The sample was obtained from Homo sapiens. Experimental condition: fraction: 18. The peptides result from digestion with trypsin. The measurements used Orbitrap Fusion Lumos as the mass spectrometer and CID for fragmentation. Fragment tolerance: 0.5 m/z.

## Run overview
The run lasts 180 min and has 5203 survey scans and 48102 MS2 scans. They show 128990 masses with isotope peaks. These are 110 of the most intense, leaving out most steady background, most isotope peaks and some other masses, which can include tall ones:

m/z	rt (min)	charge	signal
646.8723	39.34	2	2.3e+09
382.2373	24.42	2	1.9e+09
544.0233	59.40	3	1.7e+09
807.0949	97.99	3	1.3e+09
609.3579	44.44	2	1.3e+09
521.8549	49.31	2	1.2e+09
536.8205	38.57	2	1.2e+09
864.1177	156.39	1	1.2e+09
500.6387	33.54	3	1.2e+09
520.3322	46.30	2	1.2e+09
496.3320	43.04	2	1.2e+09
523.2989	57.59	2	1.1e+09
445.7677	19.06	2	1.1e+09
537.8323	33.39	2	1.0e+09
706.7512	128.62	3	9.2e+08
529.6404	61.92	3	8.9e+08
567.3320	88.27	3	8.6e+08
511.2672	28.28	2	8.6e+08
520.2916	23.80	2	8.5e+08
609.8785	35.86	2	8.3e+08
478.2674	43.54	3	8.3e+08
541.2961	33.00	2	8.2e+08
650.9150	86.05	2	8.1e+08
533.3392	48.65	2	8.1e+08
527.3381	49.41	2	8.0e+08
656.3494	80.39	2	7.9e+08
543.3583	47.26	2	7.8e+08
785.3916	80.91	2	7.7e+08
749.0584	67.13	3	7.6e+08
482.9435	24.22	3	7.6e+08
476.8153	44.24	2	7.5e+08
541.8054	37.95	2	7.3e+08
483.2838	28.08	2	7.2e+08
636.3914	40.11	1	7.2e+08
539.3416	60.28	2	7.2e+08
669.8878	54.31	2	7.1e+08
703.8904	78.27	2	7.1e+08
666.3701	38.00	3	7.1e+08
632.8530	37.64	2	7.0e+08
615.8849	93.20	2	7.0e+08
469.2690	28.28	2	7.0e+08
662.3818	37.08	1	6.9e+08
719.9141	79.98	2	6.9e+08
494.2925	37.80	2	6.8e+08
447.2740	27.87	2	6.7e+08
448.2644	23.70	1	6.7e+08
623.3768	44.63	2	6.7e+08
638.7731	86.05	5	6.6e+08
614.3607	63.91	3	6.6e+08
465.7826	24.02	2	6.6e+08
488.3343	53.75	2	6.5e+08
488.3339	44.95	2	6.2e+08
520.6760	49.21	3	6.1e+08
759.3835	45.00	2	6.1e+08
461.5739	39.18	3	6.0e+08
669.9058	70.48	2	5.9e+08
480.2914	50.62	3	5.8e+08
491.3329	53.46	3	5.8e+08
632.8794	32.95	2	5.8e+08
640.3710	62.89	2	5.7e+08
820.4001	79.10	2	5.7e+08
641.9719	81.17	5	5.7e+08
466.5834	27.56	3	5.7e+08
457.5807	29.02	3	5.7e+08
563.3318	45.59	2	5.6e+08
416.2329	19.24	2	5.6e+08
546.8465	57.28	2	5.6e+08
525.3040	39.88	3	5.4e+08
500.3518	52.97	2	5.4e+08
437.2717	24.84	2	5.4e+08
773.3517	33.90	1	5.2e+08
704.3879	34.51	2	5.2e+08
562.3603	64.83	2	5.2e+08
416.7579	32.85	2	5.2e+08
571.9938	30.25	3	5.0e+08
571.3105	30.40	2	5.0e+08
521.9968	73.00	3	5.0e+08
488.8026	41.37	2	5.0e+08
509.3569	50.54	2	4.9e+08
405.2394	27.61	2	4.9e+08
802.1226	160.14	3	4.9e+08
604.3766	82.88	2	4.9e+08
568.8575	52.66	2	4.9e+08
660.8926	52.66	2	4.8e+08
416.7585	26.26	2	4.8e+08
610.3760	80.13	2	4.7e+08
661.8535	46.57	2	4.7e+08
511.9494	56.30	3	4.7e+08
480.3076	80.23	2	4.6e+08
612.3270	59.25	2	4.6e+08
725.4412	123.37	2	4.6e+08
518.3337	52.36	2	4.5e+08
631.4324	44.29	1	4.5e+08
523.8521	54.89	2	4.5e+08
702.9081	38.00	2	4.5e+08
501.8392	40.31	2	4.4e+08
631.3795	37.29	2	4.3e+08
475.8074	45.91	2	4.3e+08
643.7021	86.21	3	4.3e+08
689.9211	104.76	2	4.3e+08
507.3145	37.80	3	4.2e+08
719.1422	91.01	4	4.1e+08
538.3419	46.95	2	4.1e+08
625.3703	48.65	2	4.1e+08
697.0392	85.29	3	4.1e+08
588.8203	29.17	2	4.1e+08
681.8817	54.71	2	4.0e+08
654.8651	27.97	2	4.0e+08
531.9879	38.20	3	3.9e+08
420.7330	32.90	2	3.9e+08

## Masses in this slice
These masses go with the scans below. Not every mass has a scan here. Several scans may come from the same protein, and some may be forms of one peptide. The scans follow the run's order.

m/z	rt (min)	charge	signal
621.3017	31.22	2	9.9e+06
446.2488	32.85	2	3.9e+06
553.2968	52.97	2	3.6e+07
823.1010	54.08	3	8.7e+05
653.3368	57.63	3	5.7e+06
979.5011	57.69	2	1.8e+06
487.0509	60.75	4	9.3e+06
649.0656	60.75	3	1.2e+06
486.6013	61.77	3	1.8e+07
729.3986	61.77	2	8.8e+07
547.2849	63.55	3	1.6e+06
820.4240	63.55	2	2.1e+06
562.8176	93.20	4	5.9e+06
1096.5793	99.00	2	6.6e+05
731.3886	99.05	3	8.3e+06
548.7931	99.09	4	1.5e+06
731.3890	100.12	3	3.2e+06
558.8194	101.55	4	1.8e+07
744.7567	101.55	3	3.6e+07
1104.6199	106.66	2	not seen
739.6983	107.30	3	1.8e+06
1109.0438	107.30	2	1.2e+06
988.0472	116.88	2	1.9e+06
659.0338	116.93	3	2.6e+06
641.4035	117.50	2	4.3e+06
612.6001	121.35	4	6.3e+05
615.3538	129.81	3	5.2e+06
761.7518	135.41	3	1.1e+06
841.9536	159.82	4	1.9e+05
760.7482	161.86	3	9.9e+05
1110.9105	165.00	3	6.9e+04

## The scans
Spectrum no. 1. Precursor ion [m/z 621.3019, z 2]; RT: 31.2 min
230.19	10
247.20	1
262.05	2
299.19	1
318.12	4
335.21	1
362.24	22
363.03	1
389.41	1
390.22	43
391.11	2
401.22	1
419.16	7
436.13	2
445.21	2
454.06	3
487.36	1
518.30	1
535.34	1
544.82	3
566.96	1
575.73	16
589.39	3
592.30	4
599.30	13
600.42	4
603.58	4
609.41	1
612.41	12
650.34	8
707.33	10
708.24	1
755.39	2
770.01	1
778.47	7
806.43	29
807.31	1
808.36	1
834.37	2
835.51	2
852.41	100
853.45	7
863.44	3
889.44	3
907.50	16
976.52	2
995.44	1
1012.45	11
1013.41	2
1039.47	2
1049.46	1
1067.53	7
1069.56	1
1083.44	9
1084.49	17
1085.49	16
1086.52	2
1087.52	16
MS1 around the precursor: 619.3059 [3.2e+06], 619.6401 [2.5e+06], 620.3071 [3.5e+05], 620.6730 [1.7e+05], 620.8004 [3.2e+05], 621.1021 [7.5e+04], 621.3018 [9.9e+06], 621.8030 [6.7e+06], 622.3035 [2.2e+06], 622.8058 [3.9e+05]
What it could be: {"(tmt)-C(cam)PYGVTC(cam)R": "firm"}
Peak identities:
y2-NH3 318.12
y2 335.21
a1 362.24
b1 390.22
b1 iso1 391.11
y3-NH3 419.16
y3 436.13
y5 592.30
prec-H2O²⁺ 612.41
b3 650.34
b4 707.33
b4 iso1 708.24
y6 755.39
a5 778.47
b5 806.43
b5 iso1 807.31
y7-NH3 835.51
y7 852.41
y7 iso1 853.45
b6-H2O 889.44
b6 907.50
b7 1067.53

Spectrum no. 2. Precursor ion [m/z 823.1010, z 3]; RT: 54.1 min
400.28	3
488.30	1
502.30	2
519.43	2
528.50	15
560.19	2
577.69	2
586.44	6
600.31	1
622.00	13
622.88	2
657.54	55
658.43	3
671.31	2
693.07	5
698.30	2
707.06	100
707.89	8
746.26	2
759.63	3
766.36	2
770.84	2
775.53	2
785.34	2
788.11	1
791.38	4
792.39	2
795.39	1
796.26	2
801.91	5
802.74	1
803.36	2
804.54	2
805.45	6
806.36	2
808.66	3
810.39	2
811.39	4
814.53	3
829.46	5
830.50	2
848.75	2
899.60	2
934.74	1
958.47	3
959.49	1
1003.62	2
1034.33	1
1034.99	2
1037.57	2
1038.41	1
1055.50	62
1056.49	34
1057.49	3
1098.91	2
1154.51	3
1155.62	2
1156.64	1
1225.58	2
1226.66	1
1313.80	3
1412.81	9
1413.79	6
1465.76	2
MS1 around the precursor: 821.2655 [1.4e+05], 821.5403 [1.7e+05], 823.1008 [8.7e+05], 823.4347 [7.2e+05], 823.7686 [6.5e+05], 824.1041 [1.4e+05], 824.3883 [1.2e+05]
What it could be: {"(tmt)-RFSQGPTPAAAVPEGTAAEGAPR": "firm"}
Peak identities:
y4 400.28
y11²⁺ 528.50
b9²⁺ 586.44
b10²⁺ 622.00
b11²⁺ 657.54
b12²⁺ 707.06
b5 805.45
b5 iso1 806.36
y9 829.46
y9 iso1 830.50
y10 958.47
y10 iso1 959.49
y11 1055.50
y11 iso1 1056.49
y12 1154.51
y12 iso1 1155.62
b11 1313.80
b12 1412.81
b12 iso1 1413.79

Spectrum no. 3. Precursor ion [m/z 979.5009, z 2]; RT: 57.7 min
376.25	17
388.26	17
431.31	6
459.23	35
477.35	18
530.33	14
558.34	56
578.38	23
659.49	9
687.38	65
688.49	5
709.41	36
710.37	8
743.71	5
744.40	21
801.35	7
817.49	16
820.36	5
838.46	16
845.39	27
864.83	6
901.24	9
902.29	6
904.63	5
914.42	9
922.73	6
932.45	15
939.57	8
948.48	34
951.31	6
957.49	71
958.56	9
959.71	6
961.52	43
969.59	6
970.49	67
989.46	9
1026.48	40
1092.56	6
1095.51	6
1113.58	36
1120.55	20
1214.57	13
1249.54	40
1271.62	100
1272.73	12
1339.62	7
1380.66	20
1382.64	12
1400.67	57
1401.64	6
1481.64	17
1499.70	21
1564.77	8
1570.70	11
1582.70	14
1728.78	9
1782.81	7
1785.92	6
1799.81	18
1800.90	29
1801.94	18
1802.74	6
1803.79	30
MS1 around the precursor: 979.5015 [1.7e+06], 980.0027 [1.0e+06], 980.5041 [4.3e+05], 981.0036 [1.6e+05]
What it could be: {"(tmt)-GTAVEGTSGMEMTTK(tmt)": "firm"}
Peak identities:
y1 376.25
b2 388.26
a3 431.31
b3 459.23
y2 477.35
a4 530.33
b4 558.34
y3 578.38
a5 659.49
b5 687.38
b5 iso1 688.49
y4 709.41
y4 iso1 710.37
b6 744.40
a7 817.49
y5-H2O 820.36
y5 838.46
b7 845.39
a8 904.63
b8-H2O 914.42
b8 932.45
y6 969.59
prec-H2O²⁺ 970.49
b9 989.46
y7 1026.48
a10 1092.56
y8-H2O 1095.51
y8 1113.58
b10 1120.55
y9 1214.57
b11 1249.54
y10 1271.62
y10 iso1 1272.73
b12 1380.66
y11-H2O 1382.64
y11 1400.67
y11 iso1 1401.64
b13 1481.64
y12 1499.70
b14-H2O 1564.77
y13 1570.70
b14 1582.70

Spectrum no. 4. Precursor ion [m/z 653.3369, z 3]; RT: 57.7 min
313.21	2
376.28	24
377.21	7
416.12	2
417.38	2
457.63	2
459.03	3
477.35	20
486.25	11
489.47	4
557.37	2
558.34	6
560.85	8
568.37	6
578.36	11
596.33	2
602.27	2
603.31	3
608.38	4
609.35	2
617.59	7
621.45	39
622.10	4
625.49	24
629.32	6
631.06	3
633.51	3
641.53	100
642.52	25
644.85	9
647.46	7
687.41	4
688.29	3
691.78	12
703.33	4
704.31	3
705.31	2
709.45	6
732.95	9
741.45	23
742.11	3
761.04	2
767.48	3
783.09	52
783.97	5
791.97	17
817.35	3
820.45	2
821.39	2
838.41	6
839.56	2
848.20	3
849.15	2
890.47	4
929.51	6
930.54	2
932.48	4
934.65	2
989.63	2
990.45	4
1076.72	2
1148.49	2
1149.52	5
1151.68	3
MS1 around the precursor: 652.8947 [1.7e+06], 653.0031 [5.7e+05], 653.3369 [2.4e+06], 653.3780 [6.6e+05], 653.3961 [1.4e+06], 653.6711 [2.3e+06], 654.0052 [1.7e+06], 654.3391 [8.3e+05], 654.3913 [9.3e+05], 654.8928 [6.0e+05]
The same neutral mass as scan 3, at another charge and at about the same time. The peaks in common include that scan's b5, b8, b9, y1, y2, y3, y4 and y5.
What it could be: {"(tmt)-GTAVEGTSGMEMTTK(tmt)": "firm"}
Peak identities:
y1 376.28
y1 iso1 377.21
y2 477.35
b9-H2O²⁺ 486.25
b4 558.34
b10²⁺ 560.85
y3 578.36
b11²⁺ 625.49
b5 687.41
y11-H2O²⁺ 691.78
y4 709.45
b13²⁺ or y12-H2O²⁺ 741.45
b14-H2O²⁺ 783.09
b14²⁺ 791.97
y5-NH3 821.39
y5 838.41
y5 iso1 839.56
b8 932.48
b9 989.63

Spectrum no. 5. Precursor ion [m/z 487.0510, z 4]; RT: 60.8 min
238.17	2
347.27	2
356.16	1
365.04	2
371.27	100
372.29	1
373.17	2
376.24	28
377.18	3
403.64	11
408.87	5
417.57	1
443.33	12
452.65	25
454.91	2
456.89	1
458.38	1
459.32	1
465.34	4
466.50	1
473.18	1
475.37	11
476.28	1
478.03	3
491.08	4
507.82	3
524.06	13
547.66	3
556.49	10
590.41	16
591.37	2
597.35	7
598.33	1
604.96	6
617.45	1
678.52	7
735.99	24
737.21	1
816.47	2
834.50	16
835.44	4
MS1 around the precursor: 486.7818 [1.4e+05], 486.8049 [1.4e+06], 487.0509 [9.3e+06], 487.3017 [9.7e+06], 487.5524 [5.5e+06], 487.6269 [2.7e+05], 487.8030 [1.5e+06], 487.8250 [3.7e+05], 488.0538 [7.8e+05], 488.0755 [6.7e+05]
What it could be: {"(tmt)-K(tmt)RPVGDPFDVK(tmt)": "firm"}
Peak identities:
b6³⁺ 371.27
y1 376.24
y1 iso1 377.18
b7³⁺ 403.64
y5-H2O²⁺ 408.87
b8³⁺ 452.65
y2 475.37
y2 iso1 476.28
b10³⁺ 524.06
b6²⁺ 556.49
y3 590.41
y3 iso1 591.37
b7²⁺ 604.96
b8²⁺ 678.52
b9²⁺ 735.99
y5-H2O 816.47
y5 834.50
y5 iso1 835.44

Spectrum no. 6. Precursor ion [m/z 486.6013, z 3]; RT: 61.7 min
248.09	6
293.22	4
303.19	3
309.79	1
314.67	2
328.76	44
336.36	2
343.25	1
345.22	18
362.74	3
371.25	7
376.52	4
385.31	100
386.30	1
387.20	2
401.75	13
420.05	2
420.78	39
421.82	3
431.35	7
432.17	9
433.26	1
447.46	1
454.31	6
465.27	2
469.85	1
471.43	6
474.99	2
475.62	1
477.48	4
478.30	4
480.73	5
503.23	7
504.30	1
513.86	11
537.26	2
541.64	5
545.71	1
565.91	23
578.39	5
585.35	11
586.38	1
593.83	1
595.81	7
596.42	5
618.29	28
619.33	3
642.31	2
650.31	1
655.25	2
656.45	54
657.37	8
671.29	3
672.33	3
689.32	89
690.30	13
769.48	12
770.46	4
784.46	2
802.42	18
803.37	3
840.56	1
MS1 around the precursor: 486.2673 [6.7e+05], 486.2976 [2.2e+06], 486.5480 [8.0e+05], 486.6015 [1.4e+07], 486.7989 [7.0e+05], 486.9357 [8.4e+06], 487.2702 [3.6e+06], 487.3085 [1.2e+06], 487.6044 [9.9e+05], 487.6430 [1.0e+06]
What it could be: {"(tmt)-LQNAIADAEQR": "firm"}
Peak identities:
y2 303.19
b4²⁺ 328.76
y6²⁺ 345.22
b5²⁺ 385.31
y7²⁺ 401.75
b6²⁺ 420.78
y3 432.17
y3 iso1 433.26
b2-NH3 454.31
b2 471.43
b7²⁺ 478.30
y4 503.23
y4 iso1 504.30
b8²⁺ 513.86
b9²⁺ 578.39
b3 585.35
b3 iso1 586.38
y5 618.29
y5 iso1 619.33
b4 656.45
b4 iso1 657.37
y6-H2O 671.29
y6 689.32
y6 iso1 690.30
b5 769.48
b5 iso1 770.46
y7 802.42
y7 iso1 803.37
b6 840.56

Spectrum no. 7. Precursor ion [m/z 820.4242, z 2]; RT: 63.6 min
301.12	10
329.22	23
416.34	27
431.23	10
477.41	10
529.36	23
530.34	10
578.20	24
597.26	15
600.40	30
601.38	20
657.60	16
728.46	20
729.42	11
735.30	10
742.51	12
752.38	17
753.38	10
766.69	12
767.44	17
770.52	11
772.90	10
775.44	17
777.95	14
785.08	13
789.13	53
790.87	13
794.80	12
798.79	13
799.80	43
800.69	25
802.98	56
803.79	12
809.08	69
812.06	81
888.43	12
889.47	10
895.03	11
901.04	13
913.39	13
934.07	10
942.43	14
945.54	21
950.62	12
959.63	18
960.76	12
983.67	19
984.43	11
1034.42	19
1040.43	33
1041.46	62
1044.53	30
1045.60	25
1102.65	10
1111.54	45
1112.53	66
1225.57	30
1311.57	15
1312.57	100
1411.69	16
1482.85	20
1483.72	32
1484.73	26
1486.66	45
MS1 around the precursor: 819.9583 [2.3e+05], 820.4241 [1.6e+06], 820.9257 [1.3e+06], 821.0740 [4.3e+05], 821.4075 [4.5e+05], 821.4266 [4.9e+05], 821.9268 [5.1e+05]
What it could be: {"(tmt)-VSLAGAC(cam)GVGGYGSR": "firm"}
Peak identities:
y3-H2O or a1 301.12
b1 329.22
b2 416.34
b3 529.36
b3 iso1 530.34
b4 600.40
b6 728.46
b6 iso1 729.42
y8-NH3 735.30
y8 752.38
y8 iso1 753.38
b7 888.43
b8 945.54
y11 1040.43
b9 1044.53
b9 iso1 1045.60
y12 1111.54
y14 1311.57

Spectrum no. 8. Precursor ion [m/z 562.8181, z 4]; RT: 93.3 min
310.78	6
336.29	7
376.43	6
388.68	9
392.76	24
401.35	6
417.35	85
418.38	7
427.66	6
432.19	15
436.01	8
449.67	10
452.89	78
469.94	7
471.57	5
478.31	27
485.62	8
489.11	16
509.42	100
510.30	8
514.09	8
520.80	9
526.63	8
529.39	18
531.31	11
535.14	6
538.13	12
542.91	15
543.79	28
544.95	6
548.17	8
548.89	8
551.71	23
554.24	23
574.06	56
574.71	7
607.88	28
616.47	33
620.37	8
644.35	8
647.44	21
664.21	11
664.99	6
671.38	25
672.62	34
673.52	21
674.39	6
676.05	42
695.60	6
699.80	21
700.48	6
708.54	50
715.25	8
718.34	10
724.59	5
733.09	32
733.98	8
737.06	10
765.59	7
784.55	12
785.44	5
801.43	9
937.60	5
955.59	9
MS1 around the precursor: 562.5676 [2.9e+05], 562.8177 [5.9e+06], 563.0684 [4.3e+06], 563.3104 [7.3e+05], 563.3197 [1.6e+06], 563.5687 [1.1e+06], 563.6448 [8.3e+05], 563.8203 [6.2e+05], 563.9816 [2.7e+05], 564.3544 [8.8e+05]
What it could be: {"(tmt)-ALEQLNGFELAGRPM(ox)K(tmt)": "firm"}
Peak identities:
y3²⁺ 310.78
y1 376.43
y5²⁺ 417.35
y9³⁺ 432.19
y6²⁺ 452.89
y11³⁺ 489.11
y7²⁺ 509.42
b8-H2O²⁺ 542.91
b8²⁺ 551.71
y8²⁺ 574.06
b9²⁺ 616.47
y3 620.37
y9²⁺ 647.44
b4 671.38
b10²⁺ 672.62
y10²⁺ 676.05
b11²⁺ 708.54
y11²⁺ 733.09
b12²⁺ 737.06
b5 784.55
b5 iso1 785.44
b7 955.59

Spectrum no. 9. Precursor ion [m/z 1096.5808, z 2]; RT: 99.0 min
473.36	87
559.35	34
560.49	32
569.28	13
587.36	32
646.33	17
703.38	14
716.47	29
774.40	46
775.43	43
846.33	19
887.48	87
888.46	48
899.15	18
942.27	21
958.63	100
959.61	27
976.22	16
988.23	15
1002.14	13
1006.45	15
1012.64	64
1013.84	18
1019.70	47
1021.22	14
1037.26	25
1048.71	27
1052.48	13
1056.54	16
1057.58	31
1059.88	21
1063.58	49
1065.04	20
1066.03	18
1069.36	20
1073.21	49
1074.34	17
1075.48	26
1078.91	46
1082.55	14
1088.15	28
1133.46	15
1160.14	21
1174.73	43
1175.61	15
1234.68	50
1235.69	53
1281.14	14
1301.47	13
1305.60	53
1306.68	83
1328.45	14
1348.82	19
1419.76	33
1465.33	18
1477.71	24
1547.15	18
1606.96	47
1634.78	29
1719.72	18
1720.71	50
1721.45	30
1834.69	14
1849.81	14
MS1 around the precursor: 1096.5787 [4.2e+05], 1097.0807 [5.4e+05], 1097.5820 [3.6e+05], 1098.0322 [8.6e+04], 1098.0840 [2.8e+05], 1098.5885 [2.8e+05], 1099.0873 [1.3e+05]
What it could be: {"(tmt)-LSESGAIMTDLEENPK(tmt)": "firm"}
Peak identities:
y2 473.36
b3 559.35
y3-H2O 569.28
y3 587.36
b4 646.33
b5 703.38
y4 716.47
b6 774.40
b7 887.48
b7 iso1 888.46
y6 958.63
y6 iso1 959.61
y7-NH3 1056.54
y8 1174.73
y8 iso1 1175.61
b10 1234.68
y9 1305.60
b14 1719.72
y15 1849.81

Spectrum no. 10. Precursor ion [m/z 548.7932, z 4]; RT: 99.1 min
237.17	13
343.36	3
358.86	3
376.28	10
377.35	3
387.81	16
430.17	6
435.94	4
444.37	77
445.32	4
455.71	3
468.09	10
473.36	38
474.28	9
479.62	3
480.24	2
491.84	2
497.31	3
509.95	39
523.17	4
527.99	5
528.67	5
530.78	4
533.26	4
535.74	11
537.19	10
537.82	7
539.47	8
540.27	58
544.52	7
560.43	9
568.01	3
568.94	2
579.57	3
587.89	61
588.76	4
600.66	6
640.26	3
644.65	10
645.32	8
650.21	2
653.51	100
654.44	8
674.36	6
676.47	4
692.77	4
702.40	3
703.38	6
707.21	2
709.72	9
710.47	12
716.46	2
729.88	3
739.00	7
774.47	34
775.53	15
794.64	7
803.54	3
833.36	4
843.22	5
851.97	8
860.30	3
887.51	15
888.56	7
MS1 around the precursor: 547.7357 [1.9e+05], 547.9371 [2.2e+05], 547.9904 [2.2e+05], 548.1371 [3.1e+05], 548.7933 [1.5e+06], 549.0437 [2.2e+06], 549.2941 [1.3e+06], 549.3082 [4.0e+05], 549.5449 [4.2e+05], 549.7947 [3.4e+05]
The same neutral mass as scan 9, at another charge and at about the same time. Shared peaks include scan 9's b5, b6, b7, y2 and y4.
What it could be: {"(tmt)-LSESGAIMTDLEENPK(tmt)": "firm"}
Peak identities:
y2²⁺ 237.17
b1 343.36
y1 376.28
y1 iso1 377.35
b6²⁺ 387.81
b2 430.17
b7²⁺ 444.37
y2 473.36
y2 iso1 474.28
b8²⁺ 509.95
b9²⁺ 560.43
y8²⁺ 587.89
y9²⁺ 653.51
b5 703.38
y10²⁺ 709.72
y4 716.46
b6 774.47
b6 iso1 775.53
b7 887.51
b7 iso1 888.56

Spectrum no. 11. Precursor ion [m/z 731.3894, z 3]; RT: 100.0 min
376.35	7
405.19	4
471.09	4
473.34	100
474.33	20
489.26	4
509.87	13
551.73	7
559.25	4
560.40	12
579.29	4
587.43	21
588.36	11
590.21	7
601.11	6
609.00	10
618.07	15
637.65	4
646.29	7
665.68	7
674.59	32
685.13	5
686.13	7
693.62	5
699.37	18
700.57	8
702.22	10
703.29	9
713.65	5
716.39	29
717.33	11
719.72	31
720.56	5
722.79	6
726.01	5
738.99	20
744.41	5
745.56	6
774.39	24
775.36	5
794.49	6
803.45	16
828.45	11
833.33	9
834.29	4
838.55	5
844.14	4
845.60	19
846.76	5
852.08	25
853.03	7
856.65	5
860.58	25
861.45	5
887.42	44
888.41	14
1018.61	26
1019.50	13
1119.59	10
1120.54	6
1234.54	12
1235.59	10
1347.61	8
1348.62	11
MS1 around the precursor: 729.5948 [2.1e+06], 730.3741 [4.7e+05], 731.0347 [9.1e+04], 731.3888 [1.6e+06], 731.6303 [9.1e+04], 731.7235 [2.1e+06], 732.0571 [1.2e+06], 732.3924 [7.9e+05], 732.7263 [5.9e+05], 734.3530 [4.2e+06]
The same neutral mass as scan 9, at another charge. The peaks in common include that scan's b3, b4, b6, b7, b10, y2, y3 and y4.
What it could be: {"(tmt)-LSESGAIMTDLEENPK(tmt)": "firm"}
Peak identities:
y1 376.35
y2 473.34
y2 iso1 474.33
b8²⁺ 509.87
b3 559.25
b9²⁺ 560.40
y3 587.43
y3 iso1 588.36
b10-H2O²⁺ 609.00
b10²⁺ 618.07
b4 646.29
b11²⁺ 674.59
y4-NH3 699.37
y4-NH3 iso1 700.57
y4 716.39
y4 iso1 717.33
b12²⁺ 738.99
y11²⁺ 745.56
b6 774.39
b6 iso1 775.36
b13-H2O²⁺ 794.49
b13²⁺ 803.45
y5-NH3 828.45
y5 845.60
y5 iso1 846.76
b14²⁺ 860.58
b7 887.42
b7 iso1 888.41
b8 1018.61
b8 iso1 1019.50
b9 1119.59
b9 iso1 1120.54
b10 1234.54
b10 iso1 1235.59
b11 1347.61

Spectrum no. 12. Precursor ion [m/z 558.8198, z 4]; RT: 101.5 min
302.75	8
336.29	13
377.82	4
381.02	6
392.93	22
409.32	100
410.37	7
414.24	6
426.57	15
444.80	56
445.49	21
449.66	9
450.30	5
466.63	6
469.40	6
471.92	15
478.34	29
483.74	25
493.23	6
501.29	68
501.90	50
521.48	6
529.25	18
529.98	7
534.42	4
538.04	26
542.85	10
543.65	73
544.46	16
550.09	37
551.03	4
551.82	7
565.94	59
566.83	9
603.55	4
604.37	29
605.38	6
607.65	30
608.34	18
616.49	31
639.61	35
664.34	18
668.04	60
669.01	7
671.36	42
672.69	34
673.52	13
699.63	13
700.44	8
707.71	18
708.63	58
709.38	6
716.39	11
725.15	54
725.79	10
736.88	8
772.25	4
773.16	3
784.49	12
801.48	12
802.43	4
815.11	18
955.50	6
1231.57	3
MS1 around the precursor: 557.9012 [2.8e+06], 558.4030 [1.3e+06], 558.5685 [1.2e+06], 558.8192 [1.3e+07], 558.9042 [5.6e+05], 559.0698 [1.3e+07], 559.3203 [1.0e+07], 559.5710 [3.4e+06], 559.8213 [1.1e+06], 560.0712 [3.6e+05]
Relative to scan 8, the neutral mass is about 15.99 Da lighter. The peaks in common include scan 8's b4, b5, b7, b8²⁺, b9²⁺, b10²⁺, b11²⁺ and b12²⁺. Shifted by that mass, divided by the ion's charge: scan 8's y3 to 604.37, y3²⁺ to 302.75, y5²⁺ to 409.32, y6²⁺ to 444.80, y7²⁺ to 501.29.
What it could be: {"(tmt)-ALEQLNGFELAGRPMK(tmt)": "firm"}
Peak identities:
y3²⁺ 302.75
b4²⁺ 336.29
y8³⁺ 377.82
y4²⁺ 381.02
b5²⁺ 392.93
y5²⁺ 409.32
b2 414.24
y6²⁺ 444.80
y11³⁺ 483.74
y7²⁺ 501.29
y12³⁺ 521.48
b8-H2O²⁺ 542.85
b8²⁺ 551.82
y8²⁺ 565.94
y3 604.37
y3 iso1 605.38
b9²⁺ 616.49
y9²⁺ 639.61
y10²⁺ 668.04
b4 671.36
b10²⁺ 672.69
b11-H2O²⁺ 699.63
b11²⁺ 708.63
y11-NH3²⁺ or y11-H2O²⁺ 716.39
y11²⁺ 725.15
b12²⁺ 736.88
b5 784.49
b13²⁺ 815.11
b7 955.50
b9 1231.57

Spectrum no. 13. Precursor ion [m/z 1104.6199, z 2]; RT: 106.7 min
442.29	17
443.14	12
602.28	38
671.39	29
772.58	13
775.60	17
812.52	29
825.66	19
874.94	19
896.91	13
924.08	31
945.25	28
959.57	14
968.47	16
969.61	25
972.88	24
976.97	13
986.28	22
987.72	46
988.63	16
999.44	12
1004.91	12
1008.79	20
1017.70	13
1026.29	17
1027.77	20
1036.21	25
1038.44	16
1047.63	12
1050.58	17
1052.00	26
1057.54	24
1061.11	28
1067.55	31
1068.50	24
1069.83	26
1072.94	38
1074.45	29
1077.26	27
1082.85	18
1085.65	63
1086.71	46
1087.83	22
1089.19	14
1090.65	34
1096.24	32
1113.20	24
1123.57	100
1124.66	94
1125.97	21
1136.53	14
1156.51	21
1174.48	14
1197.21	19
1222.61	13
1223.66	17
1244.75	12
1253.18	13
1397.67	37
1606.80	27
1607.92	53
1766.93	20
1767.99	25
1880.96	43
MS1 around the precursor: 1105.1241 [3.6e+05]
What it could be: {"(tmt)-VIC(cam)PISSVPGNLAGPTQLR": "good"}
Peak identities:
b2 442.29
b3 602.28
y6 671.39
b5 812.52
b7-H2O 968.47
y9 969.61
a8 1057.54
b8-H2O 1067.55
b8-H2O iso1 1068.50
b8 1085.65
b8 iso1 1086.71
y11 1123.57
y12 1222.61
y16 1606.80
y17 1766.93
y17 iso1 1767.99

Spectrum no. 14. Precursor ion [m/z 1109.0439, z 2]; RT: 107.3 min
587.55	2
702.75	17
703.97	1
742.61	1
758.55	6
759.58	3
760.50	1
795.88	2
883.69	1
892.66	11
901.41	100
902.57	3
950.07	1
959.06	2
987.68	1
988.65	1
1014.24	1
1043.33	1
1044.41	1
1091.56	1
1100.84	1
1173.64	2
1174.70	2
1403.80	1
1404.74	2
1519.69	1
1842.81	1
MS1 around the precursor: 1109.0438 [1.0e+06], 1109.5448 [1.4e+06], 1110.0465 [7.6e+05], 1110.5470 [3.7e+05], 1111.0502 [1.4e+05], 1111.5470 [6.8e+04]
What it could be: {"(ac)-MQDPNADTEWNDILRK(tmt)": "good"}
Peak identities:
y9²⁺ 702.75
y4 758.55
y4 iso1 759.58
y13²⁺ 901.41
y6 987.68
b9 1044.41
y7 1173.64
y7 iso1 1174.70

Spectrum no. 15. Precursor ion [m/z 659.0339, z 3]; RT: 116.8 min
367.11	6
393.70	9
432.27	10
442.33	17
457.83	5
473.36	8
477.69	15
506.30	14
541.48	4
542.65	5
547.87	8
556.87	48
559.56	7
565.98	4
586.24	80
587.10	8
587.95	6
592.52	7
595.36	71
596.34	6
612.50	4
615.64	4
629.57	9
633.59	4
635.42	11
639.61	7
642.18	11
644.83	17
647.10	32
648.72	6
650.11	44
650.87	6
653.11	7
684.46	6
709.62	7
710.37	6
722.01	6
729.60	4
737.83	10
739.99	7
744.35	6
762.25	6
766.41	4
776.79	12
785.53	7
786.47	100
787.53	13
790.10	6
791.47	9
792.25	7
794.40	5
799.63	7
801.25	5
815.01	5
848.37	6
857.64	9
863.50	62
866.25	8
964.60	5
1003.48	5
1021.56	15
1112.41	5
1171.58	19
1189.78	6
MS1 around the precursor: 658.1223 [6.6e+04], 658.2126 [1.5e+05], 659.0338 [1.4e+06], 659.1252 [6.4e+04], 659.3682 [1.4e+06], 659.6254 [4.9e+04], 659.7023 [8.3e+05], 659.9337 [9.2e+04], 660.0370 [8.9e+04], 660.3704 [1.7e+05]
What it could be: {"(tmt)-IVSQEPAGTPMFLLSR": "good"}
Peak identities:
b5²⁺ 393.70
y7²⁺ 432.27
b2 442.33
b8²⁺ 506.30
b9-H2O²⁺ 547.87
b9²⁺ 556.87
y11²⁺ 595.36
y5 635.42
y6 766.41
b5 786.47
b5 iso1 787.53
b14²⁺ 857.64
y7 863.50
y8 964.60
y9 1021.56
y11 1189.78

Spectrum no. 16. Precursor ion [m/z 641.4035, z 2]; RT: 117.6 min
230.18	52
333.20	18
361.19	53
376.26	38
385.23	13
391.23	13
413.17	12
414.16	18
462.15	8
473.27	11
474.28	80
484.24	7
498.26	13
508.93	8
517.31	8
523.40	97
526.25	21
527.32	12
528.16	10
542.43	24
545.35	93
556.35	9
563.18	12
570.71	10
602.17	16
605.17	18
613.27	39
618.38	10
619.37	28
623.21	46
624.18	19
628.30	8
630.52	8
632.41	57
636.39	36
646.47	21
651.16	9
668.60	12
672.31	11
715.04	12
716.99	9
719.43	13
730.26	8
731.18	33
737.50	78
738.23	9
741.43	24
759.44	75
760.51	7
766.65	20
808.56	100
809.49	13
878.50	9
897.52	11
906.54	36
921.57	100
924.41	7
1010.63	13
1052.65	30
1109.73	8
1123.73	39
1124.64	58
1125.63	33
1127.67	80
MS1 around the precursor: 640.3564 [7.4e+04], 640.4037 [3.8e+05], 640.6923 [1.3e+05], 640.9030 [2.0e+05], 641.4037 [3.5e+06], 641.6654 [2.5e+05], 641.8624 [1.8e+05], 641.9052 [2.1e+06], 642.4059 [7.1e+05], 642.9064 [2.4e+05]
What it could be: {"(tmt)-MLATLFK(tmt)": "firm"}
Peak identities:
a1 333.20
b1 361.19
y1 376.26
b2 474.28
a3 517.31
y2 523.40
b3 545.35
y3-H2O or a4 618.38
y3-NH3 619.37
b4-H2O 628.30
prec-H2O²⁺ 632.41
y3 636.39
b4 646.47
y4-H2O 719.43
y4 737.50
b5-H2O 741.43
b5 759.44
b5 iso1 760.51
y5 808.56
y5 iso1 809.49
a6 878.50
b6 906.54
y6 921.57

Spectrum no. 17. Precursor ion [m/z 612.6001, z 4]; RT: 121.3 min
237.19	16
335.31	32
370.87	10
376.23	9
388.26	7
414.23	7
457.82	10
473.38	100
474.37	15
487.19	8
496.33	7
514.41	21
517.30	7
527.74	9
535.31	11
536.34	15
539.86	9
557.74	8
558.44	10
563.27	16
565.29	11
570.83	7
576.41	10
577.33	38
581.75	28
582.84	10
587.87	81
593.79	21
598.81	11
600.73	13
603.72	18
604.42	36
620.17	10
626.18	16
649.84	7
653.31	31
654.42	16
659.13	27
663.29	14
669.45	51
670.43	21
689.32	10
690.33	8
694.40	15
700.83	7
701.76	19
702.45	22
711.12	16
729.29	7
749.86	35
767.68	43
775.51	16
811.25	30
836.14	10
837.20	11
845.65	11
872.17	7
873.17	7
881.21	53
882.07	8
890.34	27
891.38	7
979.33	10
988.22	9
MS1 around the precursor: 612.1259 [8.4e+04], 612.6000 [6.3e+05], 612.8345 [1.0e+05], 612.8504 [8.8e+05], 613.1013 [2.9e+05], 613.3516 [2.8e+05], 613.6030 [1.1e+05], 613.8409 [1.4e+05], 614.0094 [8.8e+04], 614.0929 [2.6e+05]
What it could be: {"(tmt)-TSFPLSESQTLLSSAPVPK(tmt)": "firm"}
Peak identities:
y2²⁺ 237.19
y4²⁺ 335.31
y5²⁺ 370.87
y1 376.23
y6²⁺ 414.23
y7²⁺ 457.82
y2 473.38
y2 iso1 474.37
y8²⁺ 514.41
b3 565.29
y9²⁺ 570.83
b9²⁺ 603.72
y4 669.45
y4 iso1 670.43
b11²⁺ 711.12
y12²⁺ 729.29
b12²⁺ 767.68
b5 775.51
b13²⁺ 811.25
y14²⁺ 837.20
b15-H2O²⁺ 881.21
b15²⁺ 890.34
b17²⁺ 988.22

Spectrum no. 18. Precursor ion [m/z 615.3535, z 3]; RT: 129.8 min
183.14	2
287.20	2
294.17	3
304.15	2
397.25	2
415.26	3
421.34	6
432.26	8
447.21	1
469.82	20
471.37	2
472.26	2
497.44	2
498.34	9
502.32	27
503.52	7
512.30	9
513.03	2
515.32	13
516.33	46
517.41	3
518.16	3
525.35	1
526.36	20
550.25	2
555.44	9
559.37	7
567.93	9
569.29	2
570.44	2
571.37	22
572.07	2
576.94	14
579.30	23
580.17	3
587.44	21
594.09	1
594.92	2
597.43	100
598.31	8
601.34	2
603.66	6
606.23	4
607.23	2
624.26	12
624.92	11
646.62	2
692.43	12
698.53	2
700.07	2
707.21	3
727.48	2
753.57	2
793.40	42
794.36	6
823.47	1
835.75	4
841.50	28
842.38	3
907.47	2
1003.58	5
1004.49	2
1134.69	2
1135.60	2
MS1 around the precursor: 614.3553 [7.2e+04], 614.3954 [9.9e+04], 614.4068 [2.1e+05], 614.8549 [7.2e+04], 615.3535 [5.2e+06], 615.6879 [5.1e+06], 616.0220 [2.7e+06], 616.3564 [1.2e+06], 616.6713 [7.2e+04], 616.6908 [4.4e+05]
What it could be: unknown

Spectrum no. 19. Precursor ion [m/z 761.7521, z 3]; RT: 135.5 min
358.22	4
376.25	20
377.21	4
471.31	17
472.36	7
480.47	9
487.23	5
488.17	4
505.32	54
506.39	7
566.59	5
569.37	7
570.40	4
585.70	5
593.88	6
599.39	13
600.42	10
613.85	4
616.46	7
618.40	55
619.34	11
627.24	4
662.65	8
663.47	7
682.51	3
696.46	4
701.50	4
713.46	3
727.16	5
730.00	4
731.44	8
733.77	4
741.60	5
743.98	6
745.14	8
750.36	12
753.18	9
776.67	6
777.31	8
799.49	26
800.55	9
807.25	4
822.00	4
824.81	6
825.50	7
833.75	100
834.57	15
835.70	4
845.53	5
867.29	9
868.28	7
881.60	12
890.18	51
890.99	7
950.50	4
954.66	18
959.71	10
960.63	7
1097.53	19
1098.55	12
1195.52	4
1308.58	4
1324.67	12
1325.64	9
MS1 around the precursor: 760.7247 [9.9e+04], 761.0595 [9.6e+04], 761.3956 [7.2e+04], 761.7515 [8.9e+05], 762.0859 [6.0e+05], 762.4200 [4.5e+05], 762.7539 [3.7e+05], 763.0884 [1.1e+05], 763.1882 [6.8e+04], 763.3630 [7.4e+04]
What it could be: {"(tmt)-QIQSLC(triox)FQVNNLLEK(tmt)": "good"}
Peak identities:
y1 376.25
y1 iso1 377.21
b2 471.31
b2 iso1 472.36
y6²⁺ 480.47
y2-H2O 487.23
y2 505.32
y2 iso1 506.39
y8²⁺ 593.88
b3 599.39
y3 618.40
y3 iso1 619.34
y4-H2O 713.46
y4 731.44
b5 799.49
b5 iso1 800.55
b12²⁺ 833.75
y5 845.53
b13²⁺ 890.18
b6 950.50
b14²⁺ or y14-H2O²⁺ 954.66
y6 959.71
y6 iso1 960.63
b7 1097.53
b7 iso1 1098.55
b9 1324.67
b9 iso1 1325.64

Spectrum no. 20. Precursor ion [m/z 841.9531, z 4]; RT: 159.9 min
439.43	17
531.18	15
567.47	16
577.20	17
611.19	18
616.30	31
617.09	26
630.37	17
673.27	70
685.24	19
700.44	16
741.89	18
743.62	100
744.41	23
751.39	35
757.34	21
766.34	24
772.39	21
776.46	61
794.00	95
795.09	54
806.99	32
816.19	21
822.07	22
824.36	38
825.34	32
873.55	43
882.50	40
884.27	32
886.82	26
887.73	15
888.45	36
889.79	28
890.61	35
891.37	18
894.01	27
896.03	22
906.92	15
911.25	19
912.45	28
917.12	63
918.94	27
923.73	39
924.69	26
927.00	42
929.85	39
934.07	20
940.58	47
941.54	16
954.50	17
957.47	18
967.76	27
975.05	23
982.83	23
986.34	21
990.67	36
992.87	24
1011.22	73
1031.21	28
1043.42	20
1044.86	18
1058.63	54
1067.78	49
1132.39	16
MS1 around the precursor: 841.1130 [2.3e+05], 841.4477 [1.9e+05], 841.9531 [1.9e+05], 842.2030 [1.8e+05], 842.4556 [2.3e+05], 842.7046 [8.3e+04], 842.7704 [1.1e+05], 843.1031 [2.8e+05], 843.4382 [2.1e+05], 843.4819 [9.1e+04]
What it could be: {"(tmt)-LFGASC(cam)PVAVLSSFLTPERLPYQEAVQR": "good"}
Peak identities:
y10²⁺ 630.37
y12²⁺ 743.62
b16²⁺ 940.58
y16²⁺ 967.76
y8 990.67
y17²⁺ 1011.22
y18²⁺ 1067.78

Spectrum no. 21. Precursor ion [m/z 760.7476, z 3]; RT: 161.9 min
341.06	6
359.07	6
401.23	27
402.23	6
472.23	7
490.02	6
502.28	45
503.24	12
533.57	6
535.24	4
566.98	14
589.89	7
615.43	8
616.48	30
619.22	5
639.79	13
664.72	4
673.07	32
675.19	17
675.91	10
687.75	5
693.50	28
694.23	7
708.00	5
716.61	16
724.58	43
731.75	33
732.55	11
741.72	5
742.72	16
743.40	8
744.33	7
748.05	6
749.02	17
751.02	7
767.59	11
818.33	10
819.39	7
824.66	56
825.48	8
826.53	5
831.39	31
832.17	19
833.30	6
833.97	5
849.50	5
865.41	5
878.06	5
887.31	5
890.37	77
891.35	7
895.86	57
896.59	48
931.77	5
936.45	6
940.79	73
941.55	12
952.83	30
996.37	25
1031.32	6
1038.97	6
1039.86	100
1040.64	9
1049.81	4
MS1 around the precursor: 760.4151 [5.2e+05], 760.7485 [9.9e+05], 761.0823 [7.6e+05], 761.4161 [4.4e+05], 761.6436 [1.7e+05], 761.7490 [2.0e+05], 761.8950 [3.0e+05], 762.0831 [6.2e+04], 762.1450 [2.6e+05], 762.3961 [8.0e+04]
What it could be: {"(tmt)-LFGASC(cam)PVAVLSSFLTPER": "firm"}
Peak identities:
y3 401.23
y3 iso1 402.23
b2-H2O 472.23
y4 502.28
y4 iso1 503.24
b9²⁺ 566.98
y5 615.43
b10²⁺ 616.48
b11²⁺ 673.07
b12²⁺ 716.61
b14-H2O²⁺ 824.66
y7 849.50
b6 865.41
b15²⁺ 890.37
y17²⁺ 895.86
y8 936.45
b16²⁺ 940.79

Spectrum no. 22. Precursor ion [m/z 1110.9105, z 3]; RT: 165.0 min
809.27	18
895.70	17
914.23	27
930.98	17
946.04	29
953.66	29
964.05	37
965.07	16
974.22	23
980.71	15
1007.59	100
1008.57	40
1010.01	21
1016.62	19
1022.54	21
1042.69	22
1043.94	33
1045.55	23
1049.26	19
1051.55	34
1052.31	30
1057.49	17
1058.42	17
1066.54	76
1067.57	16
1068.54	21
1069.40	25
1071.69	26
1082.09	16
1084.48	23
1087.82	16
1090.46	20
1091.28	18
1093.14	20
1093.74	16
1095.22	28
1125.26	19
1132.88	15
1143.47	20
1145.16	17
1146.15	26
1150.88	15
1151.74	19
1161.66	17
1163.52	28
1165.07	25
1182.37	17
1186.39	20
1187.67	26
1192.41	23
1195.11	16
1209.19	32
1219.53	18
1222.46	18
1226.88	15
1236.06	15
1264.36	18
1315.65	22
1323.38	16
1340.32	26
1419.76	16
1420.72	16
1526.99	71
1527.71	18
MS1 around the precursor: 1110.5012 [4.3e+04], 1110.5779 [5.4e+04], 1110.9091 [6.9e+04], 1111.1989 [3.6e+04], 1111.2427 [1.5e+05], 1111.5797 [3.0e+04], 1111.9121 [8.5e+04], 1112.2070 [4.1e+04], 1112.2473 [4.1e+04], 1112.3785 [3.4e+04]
What it could be: {"(tmt)-DFAAFLLPEQALAC(cam)GLFEEQQAFEK(tmt)": "speculative"}
Peak identities:
b13²⁺ 809.27
b16²⁺ 974.22
b7 1007.59
b7 iso1 1008.57
y8-H2O or y19²⁺ 1219.53
b22²⁺ or y21-H2O²⁺ 1340.32

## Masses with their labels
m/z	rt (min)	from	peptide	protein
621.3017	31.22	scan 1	(tmt)-C(cam)PYGVTC(cam)R	DUS3L
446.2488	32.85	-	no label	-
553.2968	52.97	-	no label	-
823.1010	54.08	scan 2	(tmt)-RFSQGPTPAAAVPEGTAAEGAPR	DUS3L
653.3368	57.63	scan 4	(tmt)-GTAVEGTSGMEMTTK(tmt)	DSG3
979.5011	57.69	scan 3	(tmt)-GTAVEGTSGMEMTTK(tmt)	DSG3
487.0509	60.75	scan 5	(tmt)-K(tmt)RPVGDPFDVK(tmt)	ALDH1A3
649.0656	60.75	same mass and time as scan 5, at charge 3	(tmt)-K(tmt)RPVGDPFDVK(tmt)	ALDH1A3
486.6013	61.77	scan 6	(tmt)-LQNAIADAEQR	KRT5 (or a close relative)
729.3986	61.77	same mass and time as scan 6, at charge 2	(tmt)-LQNAIADAEQR	KRT5 (or a close relative)
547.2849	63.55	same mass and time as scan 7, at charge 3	(tmt)-VSLAGAC(cam)GVGGYGSR	KRT5 (or a close relative)
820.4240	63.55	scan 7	(tmt)-VSLAGAC(cam)GVGGYGSR	KRT5 (or a close relative)
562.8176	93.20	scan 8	(tmt)-ALEQLNGFELAGRPM(ox)K(tmt)	RBM39
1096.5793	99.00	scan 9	(tmt)-LSESGAIMTDLEENPK(tmt)	PDCL3
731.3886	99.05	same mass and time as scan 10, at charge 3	(tmt)-LSESGAIMTDLEENPK(tmt)	PDCL3
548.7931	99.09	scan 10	(tmt)-LSESGAIMTDLEENPK(tmt)	PDCL3
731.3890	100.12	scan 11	(tmt)-LSESGAIMTDLEENPK(tmt)	PDCL3
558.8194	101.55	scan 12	(tmt)-ALEQLNGFELAGRPMK(tmt)	RBM39
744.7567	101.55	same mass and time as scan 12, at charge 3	(tmt)-ALEQLNGFELAGRPMK(tmt)	RBM39
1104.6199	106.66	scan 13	(tmt)-VIC(cam)PISSVPGNLAGPTQLR	DSG3
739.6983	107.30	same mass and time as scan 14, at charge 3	(ac)-MQDPNADTEWNDILRK(tmt)	PDCL3
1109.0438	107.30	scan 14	(ac)-MQDPNADTEWNDILRK(tmt)	PDCL3
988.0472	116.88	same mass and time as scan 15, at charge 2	(tmt)-IVSQEPAGTPMFLLSR	DSG3
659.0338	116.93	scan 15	(tmt)-IVSQEPAGTPMFLLSR	DSG3
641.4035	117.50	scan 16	(tmt)-MLATLFK(tmt)	COPS4
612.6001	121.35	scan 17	(tmt)-TSFPLSESQTLLSSAPVPK(tmt)	GON4L (or a close relative)
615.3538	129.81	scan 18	no label	-
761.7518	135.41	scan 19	(tmt)-QIQSLC(triox)FQVNNLLEK(tmt)	COPS4
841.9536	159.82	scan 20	(tmt)-LFGASC(cam)PVAVLSSFLTPERLPYQEAVQR	MAN2C1
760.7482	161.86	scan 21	(tmt)-LFGASC(cam)PVAVLSSFLTPER	MAN2C1
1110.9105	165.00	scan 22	(tmt)-DFAAFLLPEQALAC(cam)GLFEEQQAFEK(tmt) (only a guess)	GON4L, if the peptide is right

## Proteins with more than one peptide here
- Scans 1 and 2: 2 peptides of tRNA-dihydrouridine(47) synthase [NAD(P)(+)]-like (DUS3L, Q96G46). These scans cover residues 171-178 and 234-256 of its 650 residues.
- Scans 3, 4, 13 and 15: 3 peptides of Desmoglein-3 (DSG3, P32926). These scans cover residues 198-213, 710-724 and 965-983 of its 999 residues.
- Scans 6 and 7: 2 peptides of Keratin, type II cytoskeletal 5 (KRT5, P13647). These scans cover residues 49-63 and 410-420 of its 590 residues.
- Scans 9, 10, 11 and 14: 2 peptides of Phosducin-like protein 3 (PDCL3, Q9H2J4). These scans cover residues 1-16 and 198-213 of its 239 residues.
- Scans 16 and 19: 2 peptides of COP9 signalosome complex subunit 4 (COPS4, Q9BT78). These scans cover residues 245-251 and 373-387 of its 406 residues.
- Scans 20 and 21: 2 peptides of Alpha-mannosidase 2C1 (MAN2C1, Q9NTJ4). These scans cover residues 35-62 of its 1040 residues.